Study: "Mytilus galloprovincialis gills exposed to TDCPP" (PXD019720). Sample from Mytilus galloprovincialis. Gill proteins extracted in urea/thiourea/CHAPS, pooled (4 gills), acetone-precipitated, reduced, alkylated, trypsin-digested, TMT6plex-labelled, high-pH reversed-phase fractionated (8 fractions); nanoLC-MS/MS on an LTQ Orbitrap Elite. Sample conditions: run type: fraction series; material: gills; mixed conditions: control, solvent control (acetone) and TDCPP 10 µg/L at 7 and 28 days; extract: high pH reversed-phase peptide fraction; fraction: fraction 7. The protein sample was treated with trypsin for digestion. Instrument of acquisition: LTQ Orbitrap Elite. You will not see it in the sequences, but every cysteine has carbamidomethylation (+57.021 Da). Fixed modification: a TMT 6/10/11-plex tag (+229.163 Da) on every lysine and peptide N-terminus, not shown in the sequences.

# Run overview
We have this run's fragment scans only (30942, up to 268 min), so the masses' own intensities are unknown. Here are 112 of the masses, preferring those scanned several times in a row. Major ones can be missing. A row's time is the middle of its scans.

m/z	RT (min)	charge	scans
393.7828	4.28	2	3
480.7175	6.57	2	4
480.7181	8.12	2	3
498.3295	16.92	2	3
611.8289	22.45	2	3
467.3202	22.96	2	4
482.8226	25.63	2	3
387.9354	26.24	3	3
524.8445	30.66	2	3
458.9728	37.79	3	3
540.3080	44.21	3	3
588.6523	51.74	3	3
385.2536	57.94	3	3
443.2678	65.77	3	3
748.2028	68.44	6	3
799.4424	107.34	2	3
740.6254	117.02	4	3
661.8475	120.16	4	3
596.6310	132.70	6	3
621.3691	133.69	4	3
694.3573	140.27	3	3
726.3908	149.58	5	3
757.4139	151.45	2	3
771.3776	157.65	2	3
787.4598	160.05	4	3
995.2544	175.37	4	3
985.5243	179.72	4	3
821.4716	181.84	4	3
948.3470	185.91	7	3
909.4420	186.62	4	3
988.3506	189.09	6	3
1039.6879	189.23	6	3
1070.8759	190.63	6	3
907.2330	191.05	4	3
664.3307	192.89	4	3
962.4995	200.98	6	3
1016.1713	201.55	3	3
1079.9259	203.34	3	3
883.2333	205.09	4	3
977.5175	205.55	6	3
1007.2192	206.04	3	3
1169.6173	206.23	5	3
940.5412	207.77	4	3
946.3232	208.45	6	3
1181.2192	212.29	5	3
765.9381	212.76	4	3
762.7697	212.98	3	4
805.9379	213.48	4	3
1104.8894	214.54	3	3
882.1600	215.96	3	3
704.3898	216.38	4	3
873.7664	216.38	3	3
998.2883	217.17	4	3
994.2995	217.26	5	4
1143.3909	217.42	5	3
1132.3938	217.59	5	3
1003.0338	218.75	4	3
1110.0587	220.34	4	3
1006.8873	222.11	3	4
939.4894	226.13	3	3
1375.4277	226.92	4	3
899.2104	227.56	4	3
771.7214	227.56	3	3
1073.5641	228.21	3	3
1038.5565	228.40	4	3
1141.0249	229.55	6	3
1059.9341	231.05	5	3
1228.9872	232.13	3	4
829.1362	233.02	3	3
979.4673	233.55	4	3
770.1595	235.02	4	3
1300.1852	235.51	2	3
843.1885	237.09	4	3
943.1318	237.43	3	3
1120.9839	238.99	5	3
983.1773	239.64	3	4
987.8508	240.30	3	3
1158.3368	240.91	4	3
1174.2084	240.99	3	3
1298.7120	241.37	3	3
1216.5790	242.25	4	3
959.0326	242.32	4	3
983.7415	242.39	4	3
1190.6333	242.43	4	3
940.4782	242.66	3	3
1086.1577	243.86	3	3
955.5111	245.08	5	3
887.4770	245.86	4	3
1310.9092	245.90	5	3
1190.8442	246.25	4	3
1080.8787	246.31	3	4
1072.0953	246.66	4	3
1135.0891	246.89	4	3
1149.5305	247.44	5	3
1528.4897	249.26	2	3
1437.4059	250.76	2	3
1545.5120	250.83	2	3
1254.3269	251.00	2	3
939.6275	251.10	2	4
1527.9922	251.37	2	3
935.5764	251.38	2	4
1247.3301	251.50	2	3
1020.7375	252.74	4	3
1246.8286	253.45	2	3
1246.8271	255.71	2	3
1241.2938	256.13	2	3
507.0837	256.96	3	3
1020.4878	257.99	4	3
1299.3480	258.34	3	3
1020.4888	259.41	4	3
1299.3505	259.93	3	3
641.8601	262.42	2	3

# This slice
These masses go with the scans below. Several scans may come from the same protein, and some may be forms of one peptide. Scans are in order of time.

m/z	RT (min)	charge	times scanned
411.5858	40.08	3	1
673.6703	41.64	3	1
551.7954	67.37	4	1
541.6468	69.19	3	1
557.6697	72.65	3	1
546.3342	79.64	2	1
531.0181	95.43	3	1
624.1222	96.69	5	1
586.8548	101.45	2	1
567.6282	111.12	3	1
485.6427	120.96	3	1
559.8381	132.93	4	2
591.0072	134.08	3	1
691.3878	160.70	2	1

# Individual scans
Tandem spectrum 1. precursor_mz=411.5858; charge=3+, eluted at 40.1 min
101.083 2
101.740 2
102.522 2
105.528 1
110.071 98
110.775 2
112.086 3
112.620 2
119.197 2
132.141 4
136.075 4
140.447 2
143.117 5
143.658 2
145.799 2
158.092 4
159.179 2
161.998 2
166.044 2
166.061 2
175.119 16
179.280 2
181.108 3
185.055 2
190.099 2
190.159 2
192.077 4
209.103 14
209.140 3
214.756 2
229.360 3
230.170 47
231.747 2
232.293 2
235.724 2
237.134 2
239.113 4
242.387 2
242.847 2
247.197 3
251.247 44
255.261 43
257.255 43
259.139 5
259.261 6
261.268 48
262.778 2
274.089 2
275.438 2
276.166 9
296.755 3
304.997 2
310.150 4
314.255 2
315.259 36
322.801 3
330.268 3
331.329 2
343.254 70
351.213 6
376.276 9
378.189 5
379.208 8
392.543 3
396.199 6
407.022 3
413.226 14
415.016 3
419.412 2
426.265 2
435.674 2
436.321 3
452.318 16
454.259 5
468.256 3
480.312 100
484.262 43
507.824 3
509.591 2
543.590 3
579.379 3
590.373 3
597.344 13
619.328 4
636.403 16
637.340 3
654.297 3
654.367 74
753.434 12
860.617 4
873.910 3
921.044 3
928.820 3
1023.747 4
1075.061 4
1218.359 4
Ions assigned: 175.119 = y1 +R, 276.166 = y2 +T, 413.226 = y3 +H, 484.262 = y4 +A, 597.344 = y5 +I, 654.367 = y6 +G, 753.434 = y7 +V, 343.254 = b1 +I, 480.312 = b2 +H, 579.379 = b3 +V, 636.403 = b4 +G, 158.092 = y1-NH3, 259.139 = y2-NH3, 396.199 = y3-NH3, 637.340 = y6-NH3, 315.259 = a1, 452.318 = a2, 181.108 = int(AH-CO), 209.103 = int(AH), 209.140 = int(HV-CO), 237.134 = int(HV), 239.113 = int(HT), 310.150 = int(AHT), 379.208 = int(GIAH), 110.071 = Imm-H, 112.086 = Imm-R-NH3, 230.170 = tag ion
Ranked matches:
  IHVGIAHTR, 99%
From: glutamine--fructose-6-phosphate transaminase (isomerizing) (MGAL_10B057027, A0A8B6ETS8)

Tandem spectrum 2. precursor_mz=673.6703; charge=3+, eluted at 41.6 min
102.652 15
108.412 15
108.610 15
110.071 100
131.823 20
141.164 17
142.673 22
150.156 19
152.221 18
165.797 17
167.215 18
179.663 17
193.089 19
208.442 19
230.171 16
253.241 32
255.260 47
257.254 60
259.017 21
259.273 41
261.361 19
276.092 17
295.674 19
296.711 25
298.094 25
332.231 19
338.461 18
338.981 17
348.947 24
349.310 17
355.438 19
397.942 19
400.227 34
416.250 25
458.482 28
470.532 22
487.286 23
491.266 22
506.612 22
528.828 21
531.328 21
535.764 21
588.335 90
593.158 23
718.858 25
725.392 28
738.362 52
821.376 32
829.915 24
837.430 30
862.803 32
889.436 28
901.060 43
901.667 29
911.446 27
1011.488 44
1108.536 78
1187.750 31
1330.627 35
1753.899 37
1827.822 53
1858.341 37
Ions assigned: 400.227 = y3 +PQR, 738.362 = y6 +NSH, 837.430 = y7 +V, 1011.488 = y9 +SS, 1108.536 = y10 +P, 416.250 = b1 +W, 487.286 = b2 +A, 588.335 = b3 +T, 725.392 = b4 +H, 911.446 = b6 +GE, 110.071 = Imm-H, 230.171 = tag ion
Ranked matches:
  WATHGEPSSVNSHPQR, 99%
From: glutamine--fructose-6-phosphate transaminase (isomerizing) (MGAL_10B057027, A0A8B6ETS8)

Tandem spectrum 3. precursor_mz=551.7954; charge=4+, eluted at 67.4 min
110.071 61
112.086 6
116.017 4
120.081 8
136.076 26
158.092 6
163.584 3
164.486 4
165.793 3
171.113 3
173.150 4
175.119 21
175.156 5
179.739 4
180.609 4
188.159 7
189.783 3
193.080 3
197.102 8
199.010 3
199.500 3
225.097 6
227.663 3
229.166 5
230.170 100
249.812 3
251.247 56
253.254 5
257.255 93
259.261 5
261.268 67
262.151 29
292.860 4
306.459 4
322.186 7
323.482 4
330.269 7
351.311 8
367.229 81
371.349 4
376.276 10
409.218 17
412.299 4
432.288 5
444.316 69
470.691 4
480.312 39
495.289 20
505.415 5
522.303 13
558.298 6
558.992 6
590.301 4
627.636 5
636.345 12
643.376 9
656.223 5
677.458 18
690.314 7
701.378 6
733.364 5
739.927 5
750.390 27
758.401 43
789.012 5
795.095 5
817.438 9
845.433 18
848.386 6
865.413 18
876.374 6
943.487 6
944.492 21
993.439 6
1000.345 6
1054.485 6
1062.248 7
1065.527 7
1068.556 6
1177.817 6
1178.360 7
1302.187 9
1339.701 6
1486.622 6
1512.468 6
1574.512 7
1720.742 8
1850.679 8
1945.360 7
Ions assigned: 175.119 = y1 +R, 322.186 = y2 +F, 409.218 = y3 +S, 522.303 = y4 +I, 636.345 = y5 +N, 750.390 = y6 +N, 865.413 = y7 +D, 367.229 = b1 +H, 480.312 = b2 +I, 643.376 = b3 +Y, 758.401 = b4 +D, 845.433 = b5 +S, 158.092 = y1-NH3, 733.364 = y6-NH3, 848.386 = y7-NH3, 817.438 = a5, 701.378 = int(KDNN), 110.071 = Imm-H, 112.086 = Imm-R-NH3, 120.081 = Imm-F, 136.076 = Imm-Y, 230.170 = tag ion
Ranked matches:
  HIYDSHKDNNISFR, 99%
From: glutamine--fructose-6-phosphate transaminase (isomerizing) (MGAL_10B057027, A0A8B6ETS8)

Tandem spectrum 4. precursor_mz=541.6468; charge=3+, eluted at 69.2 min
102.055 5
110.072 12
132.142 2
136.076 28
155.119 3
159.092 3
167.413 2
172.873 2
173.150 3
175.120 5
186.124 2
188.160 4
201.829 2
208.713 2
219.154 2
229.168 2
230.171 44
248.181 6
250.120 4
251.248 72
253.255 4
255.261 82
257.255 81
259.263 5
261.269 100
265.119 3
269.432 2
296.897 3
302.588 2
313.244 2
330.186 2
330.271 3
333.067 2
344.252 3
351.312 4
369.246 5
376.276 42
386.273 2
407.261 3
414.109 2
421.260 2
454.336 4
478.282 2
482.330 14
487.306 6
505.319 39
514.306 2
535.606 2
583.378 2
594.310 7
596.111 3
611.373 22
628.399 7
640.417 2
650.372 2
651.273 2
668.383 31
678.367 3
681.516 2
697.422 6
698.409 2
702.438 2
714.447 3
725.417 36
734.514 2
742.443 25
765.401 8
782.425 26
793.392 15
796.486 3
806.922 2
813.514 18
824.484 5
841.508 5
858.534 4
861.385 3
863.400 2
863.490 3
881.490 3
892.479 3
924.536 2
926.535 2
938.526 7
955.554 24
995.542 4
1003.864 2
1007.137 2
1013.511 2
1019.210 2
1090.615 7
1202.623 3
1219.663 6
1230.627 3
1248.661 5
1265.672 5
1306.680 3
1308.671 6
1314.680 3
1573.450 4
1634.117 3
Ions assigned: 376.276 = y1 +K, 505.319 = y2 +E, 668.383 = y3 +Y, 782.425 = y4 +N, 881.490 = y5 +V, 995.542 = y6 +N, 386.273 = b1 +R, 628.399 = b3 +LE, 742.443 = b4 +N, 841.508 = b5 +V, 421.260 = b5^2+, 955.554 = b6 +N, 478.282 = b6^2+, 487.306 = y2-H2O, 650.372 = y3-H2O, 765.401 = y4-NH3, 863.490 = y5-H2O, 1219.663 = y8-H2O, 482.330 = b2-NH3, 611.373 = b3-NH3, 725.417 = b4-NH3, 824.484 = b5-NH3, 938.526 = b6-NH3, 1230.627 = b8-NH3, 714.447 = a4, 813.514 = a5, 102.055 = Imm-E, 136.076 = Imm-Y, 230.171 = tag ion
Ranked matches:
  RLENVNYEK, 99%
From: glutamine--fructose-6-phosphate transaminase (isomerizing) (MGAL_10B057027, A0A8B6ETS8)

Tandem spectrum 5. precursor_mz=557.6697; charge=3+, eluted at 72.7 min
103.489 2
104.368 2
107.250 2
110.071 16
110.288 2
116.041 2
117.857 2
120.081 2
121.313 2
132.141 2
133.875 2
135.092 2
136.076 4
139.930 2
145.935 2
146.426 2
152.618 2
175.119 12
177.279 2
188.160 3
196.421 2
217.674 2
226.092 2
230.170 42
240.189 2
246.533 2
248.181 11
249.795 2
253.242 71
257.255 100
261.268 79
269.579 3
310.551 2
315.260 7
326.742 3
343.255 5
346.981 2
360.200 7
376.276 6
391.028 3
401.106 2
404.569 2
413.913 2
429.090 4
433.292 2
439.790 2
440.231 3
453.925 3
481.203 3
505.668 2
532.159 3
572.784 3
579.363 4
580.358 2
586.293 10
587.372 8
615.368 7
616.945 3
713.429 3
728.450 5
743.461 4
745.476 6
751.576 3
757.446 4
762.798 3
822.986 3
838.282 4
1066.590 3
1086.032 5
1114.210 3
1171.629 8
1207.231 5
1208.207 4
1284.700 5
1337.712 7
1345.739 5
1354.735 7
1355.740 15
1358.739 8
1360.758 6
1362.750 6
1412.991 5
Ions assigned: 175.119 = y1 +R, 360.200 = y3 +AN, 586.293 = y5 +PE, 343.255 = b1 +L, 615.368 = b4 +SGQ, 728.450 = b5 +L, 315.260 = a1, 587.372 = a4, 230.170 = tag ion
Ranked matches:
  LSGQLKPEANR, 70%
From: Patched 1 (MGAL_10B005736, A0A8B6DY98), if the peptide is right

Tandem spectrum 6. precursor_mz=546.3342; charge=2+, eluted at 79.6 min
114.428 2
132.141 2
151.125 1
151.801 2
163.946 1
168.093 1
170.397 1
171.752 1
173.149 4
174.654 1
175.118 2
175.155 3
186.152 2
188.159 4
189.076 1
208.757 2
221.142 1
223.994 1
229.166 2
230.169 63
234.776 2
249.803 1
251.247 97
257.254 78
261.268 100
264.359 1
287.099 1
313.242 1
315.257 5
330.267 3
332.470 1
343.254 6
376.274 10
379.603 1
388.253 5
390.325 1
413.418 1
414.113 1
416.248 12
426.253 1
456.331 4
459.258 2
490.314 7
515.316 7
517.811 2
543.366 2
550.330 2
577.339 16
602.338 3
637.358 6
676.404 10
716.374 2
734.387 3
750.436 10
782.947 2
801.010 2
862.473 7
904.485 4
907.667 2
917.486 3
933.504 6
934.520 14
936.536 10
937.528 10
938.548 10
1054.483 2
Ions assigned: no ion series assigned
Ranked matches: no confident match

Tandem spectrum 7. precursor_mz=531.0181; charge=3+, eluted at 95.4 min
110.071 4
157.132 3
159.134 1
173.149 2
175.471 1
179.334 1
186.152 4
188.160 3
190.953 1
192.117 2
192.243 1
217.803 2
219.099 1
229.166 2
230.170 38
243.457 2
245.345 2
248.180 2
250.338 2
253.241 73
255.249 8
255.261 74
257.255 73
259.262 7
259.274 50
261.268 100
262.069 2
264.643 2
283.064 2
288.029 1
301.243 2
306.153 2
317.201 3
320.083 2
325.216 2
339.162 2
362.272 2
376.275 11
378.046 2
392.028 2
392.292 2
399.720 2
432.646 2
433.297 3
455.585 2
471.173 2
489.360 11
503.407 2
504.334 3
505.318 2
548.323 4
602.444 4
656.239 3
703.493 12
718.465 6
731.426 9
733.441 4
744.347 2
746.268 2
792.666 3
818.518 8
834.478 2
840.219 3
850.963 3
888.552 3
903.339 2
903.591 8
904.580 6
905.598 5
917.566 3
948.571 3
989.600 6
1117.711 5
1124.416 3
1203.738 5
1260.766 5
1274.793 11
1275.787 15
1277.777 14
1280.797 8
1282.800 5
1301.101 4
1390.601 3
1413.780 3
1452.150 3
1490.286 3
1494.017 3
Ions assigned: 376.275 = y1 +K, 489.360 = y2 +L, 602.444 = y3 +I, 703.493 = y4 +T, 818.518 = y5 +D, 317.201 = b1 +S, 888.552 = b4 +KVD, 989.600 = b5 +T, 230.170 = tag ion
Ranked matches:
  SKVDTILK, 90%
From: Retinal-binding protein (MGAL_10B058381, A0A8B6G2I6)

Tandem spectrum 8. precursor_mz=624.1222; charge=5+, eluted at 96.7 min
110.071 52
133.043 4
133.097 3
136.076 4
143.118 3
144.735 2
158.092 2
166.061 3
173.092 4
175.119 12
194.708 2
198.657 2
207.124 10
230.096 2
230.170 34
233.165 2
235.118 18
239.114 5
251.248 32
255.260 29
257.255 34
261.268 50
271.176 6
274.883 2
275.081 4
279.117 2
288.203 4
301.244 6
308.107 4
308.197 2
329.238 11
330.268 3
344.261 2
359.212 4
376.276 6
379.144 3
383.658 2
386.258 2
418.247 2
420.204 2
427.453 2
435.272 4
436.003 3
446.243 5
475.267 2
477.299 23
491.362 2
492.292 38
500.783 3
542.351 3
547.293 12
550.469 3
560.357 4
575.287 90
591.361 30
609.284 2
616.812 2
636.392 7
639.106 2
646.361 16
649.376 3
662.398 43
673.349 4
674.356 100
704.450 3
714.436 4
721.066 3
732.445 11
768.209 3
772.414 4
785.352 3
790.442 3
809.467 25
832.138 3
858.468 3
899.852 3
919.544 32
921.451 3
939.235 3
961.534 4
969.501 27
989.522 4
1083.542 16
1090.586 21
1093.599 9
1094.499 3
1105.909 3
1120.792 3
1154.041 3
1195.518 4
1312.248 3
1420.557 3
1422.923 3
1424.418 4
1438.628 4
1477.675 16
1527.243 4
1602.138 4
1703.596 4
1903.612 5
Ions assigned: 175.119 = y1 +R, 288.203 = y2 +I, 435.272 = y3 +F, 492.292 = y4 +G, 591.361 = y5 +V, 662.398 = y6 +A, 809.467 = y7 +F, 969.501 = y8 +C, 1083.542 = y9 +N, 1477.675 = y12 +PCH, 359.212 = b1 +E, 446.243 = b2 +S, 575.287 = b3 +E, 674.356 = b4 +V, 158.092 = y1-NH3, 271.176 = y2-NH3, 475.267 = y4-NH3, 418.247 = a2, 547.293 = a3, 646.361 = a4, 173.092 = int(TA), 207.124 = int(PH-CO), 235.118 = int(PH), 239.114 = int(HT), 275.081 = int(NC), 308.107 = int(CF), 379.144 = int(CFA), 542.351 = int(TTK-H2O), 560.357 = int(TTK), 110.071 = Imm-H, 133.043 = Imm-C(cam), 230.170 = tag ion
Ranked matches:
  ESEVPHTATTKPCHNCFAVGFIR, 99%
From: Protein SSUH2 homolog (MGAL_10B031343, A0A8B6BW57)

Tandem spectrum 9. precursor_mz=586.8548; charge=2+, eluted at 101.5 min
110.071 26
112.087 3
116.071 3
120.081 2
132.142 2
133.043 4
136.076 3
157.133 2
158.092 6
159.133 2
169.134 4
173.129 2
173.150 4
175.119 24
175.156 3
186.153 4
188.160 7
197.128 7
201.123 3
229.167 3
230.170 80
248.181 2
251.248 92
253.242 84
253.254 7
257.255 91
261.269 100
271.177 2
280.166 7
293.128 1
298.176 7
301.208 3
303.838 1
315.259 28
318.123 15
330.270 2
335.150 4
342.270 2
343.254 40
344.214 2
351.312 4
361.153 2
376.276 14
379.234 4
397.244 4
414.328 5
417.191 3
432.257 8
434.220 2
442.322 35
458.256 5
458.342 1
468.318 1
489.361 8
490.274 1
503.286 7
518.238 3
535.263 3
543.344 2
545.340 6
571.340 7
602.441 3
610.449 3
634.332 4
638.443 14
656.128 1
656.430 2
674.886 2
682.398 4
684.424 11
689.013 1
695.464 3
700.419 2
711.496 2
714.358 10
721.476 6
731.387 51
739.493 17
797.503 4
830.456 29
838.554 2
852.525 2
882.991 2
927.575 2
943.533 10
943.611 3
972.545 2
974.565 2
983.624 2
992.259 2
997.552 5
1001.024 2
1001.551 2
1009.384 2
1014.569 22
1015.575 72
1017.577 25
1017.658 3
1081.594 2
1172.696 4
Ions assigned: 175.119 = y1 +R, 335.150 = y2 +C, 434.220 = y3 +V, 535.263 = y4 +T, 634.332 = y5 +V, 731.387 = y6 +P, 830.456 = y7 +V, 343.254 = b1 +I, 442.322 = b2 +V, 638.443 = b4 +PV, 739.493 = b5 +T, 838.554 = b6 +V, 158.092 = y1-NH3, 318.123 = y2-NH3, 417.191 = y3-NH3, 518.238 = y4-NH3, 714.358 = y6-NH3, 721.476 = b5-H2O, 315.259 = a1, 414.328 = a2, 610.449 = a4, 711.496 = a5, 1172.696 = precursor, 280.166 = int(PVT-H2O), 298.176 = int(PVT), 361.153 = int(TVC), 397.244 = int(VPVT), 112.087 = Imm-R-NH3, 133.043 = Imm-C(cam), 230.170 = tag ion
Ranked matches:
  IVPVTVCR, 99%
From: Protein SSUH2 homolog (MGAL_10B031343, A0A8B6BW57)

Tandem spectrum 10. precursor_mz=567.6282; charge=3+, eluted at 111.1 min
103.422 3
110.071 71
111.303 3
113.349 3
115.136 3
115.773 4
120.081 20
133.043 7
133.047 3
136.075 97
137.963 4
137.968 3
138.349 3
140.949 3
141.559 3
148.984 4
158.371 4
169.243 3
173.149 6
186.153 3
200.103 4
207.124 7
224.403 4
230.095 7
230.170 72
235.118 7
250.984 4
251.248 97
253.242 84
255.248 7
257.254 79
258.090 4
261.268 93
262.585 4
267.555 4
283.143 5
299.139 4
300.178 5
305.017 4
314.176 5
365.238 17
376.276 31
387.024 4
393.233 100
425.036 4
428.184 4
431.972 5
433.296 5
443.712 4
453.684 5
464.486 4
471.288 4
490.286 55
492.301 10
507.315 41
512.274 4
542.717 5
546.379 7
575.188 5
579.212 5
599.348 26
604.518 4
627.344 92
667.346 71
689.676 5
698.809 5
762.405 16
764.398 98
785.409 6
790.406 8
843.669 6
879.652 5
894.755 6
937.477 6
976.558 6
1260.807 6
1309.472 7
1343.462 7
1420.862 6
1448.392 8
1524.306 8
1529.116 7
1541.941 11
Ions assigned: 376.276 = y1 +K, 507.315 = y2 +M, 667.346 = y3 +C, 764.398 = y4 +P, 393.233 = b1 +Y, 490.286 = b2 +P, 627.344 = b3 +H, 314.176 = b3^2+, 790.406 = b4 +Y, 937.477 = b5 +F, 365.238 = a1, 599.348 = a3, 207.124 = int(PH-CO), 230.095 = int(PC-CO), 235.118 = int(PH), 258.090 = int(PC), 110.071 = Imm-H, 120.081 = Imm-F, 133.043 = Imm-C(cam), 136.075 = Imm-Y, 230.170 = tag ion
Ranked matches:
  YPHYFPCMK, 99%
From: Patched 1 (MGAL_10B005736, A0A8B6DY98)

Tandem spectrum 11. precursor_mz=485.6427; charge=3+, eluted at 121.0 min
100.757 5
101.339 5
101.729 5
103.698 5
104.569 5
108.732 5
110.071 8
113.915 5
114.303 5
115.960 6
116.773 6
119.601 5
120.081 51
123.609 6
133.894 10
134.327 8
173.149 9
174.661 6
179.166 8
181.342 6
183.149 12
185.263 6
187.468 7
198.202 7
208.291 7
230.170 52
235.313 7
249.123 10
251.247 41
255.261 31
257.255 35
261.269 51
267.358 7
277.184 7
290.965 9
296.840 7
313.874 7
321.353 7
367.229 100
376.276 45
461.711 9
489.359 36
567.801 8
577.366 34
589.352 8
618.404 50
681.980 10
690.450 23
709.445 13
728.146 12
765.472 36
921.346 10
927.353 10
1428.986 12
Ions assigned: 376.276 = y1 +K, 489.359 = y2 +I, 618.404 = y3 +E, 765.472 = y4 +F, 367.229 = b1 +H, 577.366 = b3 +PL, 690.450 = b4 +I, 110.071 = Imm-H, 120.081 = Imm-F, 230.170 = tag ion
Ranked matches:
  HPLIFEIK, 99%
From: Exonuclease 3'-5' domain-containing protein 1 (MGAL_10B051288, A0A8B6F5C1)

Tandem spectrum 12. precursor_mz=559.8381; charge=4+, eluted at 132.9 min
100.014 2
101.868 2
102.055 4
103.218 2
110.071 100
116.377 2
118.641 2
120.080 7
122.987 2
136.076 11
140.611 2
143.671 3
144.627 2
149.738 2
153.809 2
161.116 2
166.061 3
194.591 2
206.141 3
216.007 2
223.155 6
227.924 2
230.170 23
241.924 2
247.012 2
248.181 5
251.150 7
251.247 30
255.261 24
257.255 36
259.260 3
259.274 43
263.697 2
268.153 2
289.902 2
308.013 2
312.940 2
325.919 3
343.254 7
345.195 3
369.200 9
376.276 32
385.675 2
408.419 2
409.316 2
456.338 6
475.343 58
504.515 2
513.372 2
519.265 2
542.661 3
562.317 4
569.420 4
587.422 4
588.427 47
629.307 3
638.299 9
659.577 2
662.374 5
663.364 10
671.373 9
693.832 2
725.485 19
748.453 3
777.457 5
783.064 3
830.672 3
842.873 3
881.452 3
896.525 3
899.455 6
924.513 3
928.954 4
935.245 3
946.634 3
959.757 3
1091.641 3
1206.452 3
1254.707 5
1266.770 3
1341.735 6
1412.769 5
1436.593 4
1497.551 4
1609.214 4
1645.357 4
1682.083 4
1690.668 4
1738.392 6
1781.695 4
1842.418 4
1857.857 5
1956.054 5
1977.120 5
Ions assigned: 376.276 = y1 +K, 475.343 = y2 +V, 588.427 = y3 +L, 725.485 = y4 +H, 587.422 = b1 +K, 1091.641 = b5, 1254.707 = b6 +Y, 1341.735 = b7 +S, 671.373 = b7^2+, 1412.769 = b8 +A, 662.374 = b7-H2O^2+, 223.155 = int(HL-CO), 251.150 = int(HL), 102.055 = Imm-E, 110.071 = Imm-H, 120.080 = Imm-F, 136.076 = Imm-Y, 230.170 = tag ion
Ranked matches:
  KIDFEYSAVHLVK, 99%
From: maleylacetoacetate isomerase (MGAL_10B063054, A0A8B6HUZ7)

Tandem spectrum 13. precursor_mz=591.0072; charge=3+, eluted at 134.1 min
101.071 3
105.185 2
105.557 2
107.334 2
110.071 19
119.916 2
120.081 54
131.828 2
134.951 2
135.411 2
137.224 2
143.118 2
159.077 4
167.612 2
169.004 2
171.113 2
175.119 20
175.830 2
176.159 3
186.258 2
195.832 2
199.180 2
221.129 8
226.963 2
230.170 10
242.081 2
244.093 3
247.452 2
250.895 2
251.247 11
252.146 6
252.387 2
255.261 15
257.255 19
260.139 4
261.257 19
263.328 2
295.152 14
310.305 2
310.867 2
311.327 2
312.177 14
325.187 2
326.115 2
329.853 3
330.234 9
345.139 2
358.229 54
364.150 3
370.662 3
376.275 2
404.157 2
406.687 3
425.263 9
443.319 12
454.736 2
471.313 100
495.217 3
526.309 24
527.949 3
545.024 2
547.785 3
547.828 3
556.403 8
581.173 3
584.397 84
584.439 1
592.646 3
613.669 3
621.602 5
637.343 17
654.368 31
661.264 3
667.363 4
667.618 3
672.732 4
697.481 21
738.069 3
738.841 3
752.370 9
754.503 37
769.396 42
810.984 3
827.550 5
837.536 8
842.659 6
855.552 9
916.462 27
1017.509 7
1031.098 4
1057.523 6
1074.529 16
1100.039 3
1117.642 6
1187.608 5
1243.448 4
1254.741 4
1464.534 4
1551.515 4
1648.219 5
Ions assigned: 175.119 = y1 +R, 312.177 = y2 +H, 425.263 = y3 +I, 526.309 = y4 +T, 654.368 = y5 +Q, 769.396 = y6 +D, 916.462 = y7 +F, 1017.509 = y8 +T, 1074.529 = y9 +G, 1187.608 = y10 +L, 358.229 = b1 +Q, 471.313 = b2 +I, 584.397 = b3 +L, 697.481 = b4 +L, 754.503 = b5 +G, 855.552 = b6 +T, 1117.642 = b8 +FD, 295.152 = y2-NH3, 637.343 = y5-NH3, 752.370 = y6-NH3, 837.536 = b6-H2O, 330.234 = a1, 443.319 = a2, 556.403 = a3, 827.550 = a6, 143.118 = int(LG-CO), 159.077 = int(GT), 171.113 = int(LG), 244.093 = int(DQ), 345.139 = int(DQT), 364.150 = int(TFD), 101.071 = Imm-Q, 110.071 = Imm-H, 120.081 = Imm-F, 230.170 = tag ion
Ranked matches:
  QILLGTFDQTIHR, 99%
From: Patched 1 (MGAL_10B005736, A0A8B6DY98)

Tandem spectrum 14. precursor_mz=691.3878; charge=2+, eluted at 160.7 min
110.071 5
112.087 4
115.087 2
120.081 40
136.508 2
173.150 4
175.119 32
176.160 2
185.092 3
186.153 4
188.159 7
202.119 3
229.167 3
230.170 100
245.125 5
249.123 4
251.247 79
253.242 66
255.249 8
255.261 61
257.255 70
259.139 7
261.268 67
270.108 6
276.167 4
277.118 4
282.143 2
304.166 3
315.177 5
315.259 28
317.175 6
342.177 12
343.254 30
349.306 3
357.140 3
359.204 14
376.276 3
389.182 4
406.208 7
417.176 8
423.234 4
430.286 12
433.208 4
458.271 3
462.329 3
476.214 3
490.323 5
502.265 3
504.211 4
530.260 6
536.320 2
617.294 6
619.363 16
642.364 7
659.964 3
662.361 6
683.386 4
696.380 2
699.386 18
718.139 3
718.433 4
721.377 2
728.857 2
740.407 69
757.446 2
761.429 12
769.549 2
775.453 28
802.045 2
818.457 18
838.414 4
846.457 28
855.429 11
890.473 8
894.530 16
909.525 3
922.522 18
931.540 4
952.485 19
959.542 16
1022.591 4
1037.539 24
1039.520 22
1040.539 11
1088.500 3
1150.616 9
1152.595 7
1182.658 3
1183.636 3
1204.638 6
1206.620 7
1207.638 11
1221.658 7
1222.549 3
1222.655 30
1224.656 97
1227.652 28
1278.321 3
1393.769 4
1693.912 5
Ions assigned: 175.119 = y1 +R, 276.167 = y2 +T, 423.234 = y3 +F, 536.320 = y4 +L, 683.386 = y5 +F, 740.407 = y6 +G, 855.429 = y7 +D, 952.485 = y8 +P, 1039.520 = y9 +S, 343.254 = b1 +I, 430.286 = b2 +S, 642.364 = b4 +PD, 699.386 = b5 +G, 846.457 = b6 +F, 959.542 = b7 +L, 259.139 = y2-NH3, 406.208 = y3-NH3, 838.414 = y7-NH3, 315.259 = a1, 818.457 = a6, 931.540 = a7, 270.108 = int(PDG), 357.140 = int(SPDG), 417.176 = int(PDGF), 433.208 = int(DGFL), 530.260 = int(PDGFL), 112.087 = Imm-R-NH3, 120.081 = Imm-F, 230.170 = tag ion
Ranked matches:
  ISPDGFLFTR, 99%
From: Xanthine dehydrogenase/oxidase (MGAL_10B057896, A0A8B6D061)
Likely co-fragmented peptide: IFEVGFVPSR, charge 2, m/z 690.40; its peaks: 359.204 = y3, 458.271 = y4, 490.323 = b2, 619.363 = b3, 662.361 = y6, 718.433 = b4, 761.429 = y7, 775.453 = b5, 890.473 = y8, 922.522 = b6, 1037.539 = y9

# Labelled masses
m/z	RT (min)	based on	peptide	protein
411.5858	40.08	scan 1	IHVGIAHTR	glutamine--fructose-6-phosphate transaminase (isomerizing) (A0A8B6ETS8)
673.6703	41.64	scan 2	WATHGEPSSVNSHPQR	glutamine--fructose-6-phosphate transaminase (isomerizing) (A0A8B6ETS8)
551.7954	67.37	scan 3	HIYDSHKDNNISFR	glutamine--fructose-6-phosphate transaminase (isomerizing) (A0A8B6ETS8)
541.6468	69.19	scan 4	RLENVNYEK	glutamine--fructose-6-phosphate transaminase (isomerizing) (A0A8B6ETS8)
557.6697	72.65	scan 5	LSGQLKPEANR (uncertain)	Patched 1 (A0A8B6DY98), if the peptide is right
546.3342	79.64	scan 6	unknown	-
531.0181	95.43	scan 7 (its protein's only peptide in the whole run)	SKVDTILK	Retinal-binding protein (A0A8B6G2I6) (rests on one peptide)
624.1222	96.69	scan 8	ESEVPHTATTKPCHNCFAVGFIR	Protein SSUH2 homolog (A0A8B6BW57)
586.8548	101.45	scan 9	IVPVTVCR	Protein SSUH2 homolog (A0A8B6BW57)
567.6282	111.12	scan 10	YPHYFPCMK	Patched 1 (A0A8B6DY98)
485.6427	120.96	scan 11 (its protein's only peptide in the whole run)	HPLIFEIK	Exonuclease 3'-5' domain-containing protein 1 (A0A8B6F5C1) (rests on one peptide)
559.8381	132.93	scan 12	KIDFEYSAVHLVK	maleylacetoacetate isomerase (A0A8B6HUZ7)
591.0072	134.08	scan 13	QILLGTFDQTIHR	Patched 1 (A0A8B6DY98)
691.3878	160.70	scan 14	ISPDGFLFTR	Xanthine dehydrogenase/oxidase (A0A8B6D061)

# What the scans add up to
- Scans 1, 2, 3 and 4: 4 peptides of glutamine--fructose-6-phosphate transaminase (isomerizing) (MGAL_10B057027, A0A8B6ETS8). These scans cover residues 80-88, 92-116 and 163-176 of its 207 residues.
- Scans 8 and 9: 2 peptides of Protein SSUH2 homolog (MGAL_10B031343, A0A8B6BW57). These scans cover residues 179-201 and 343-350 of its 385 residues.
- Scans 10 and 13: 2 peptides of Patched 1 (MGAL_10B005736, A0A8B6DY98). These scans cover residues 1180-1188 and 1513-1525 of its 1638 residues. Scan 5 may belong here too.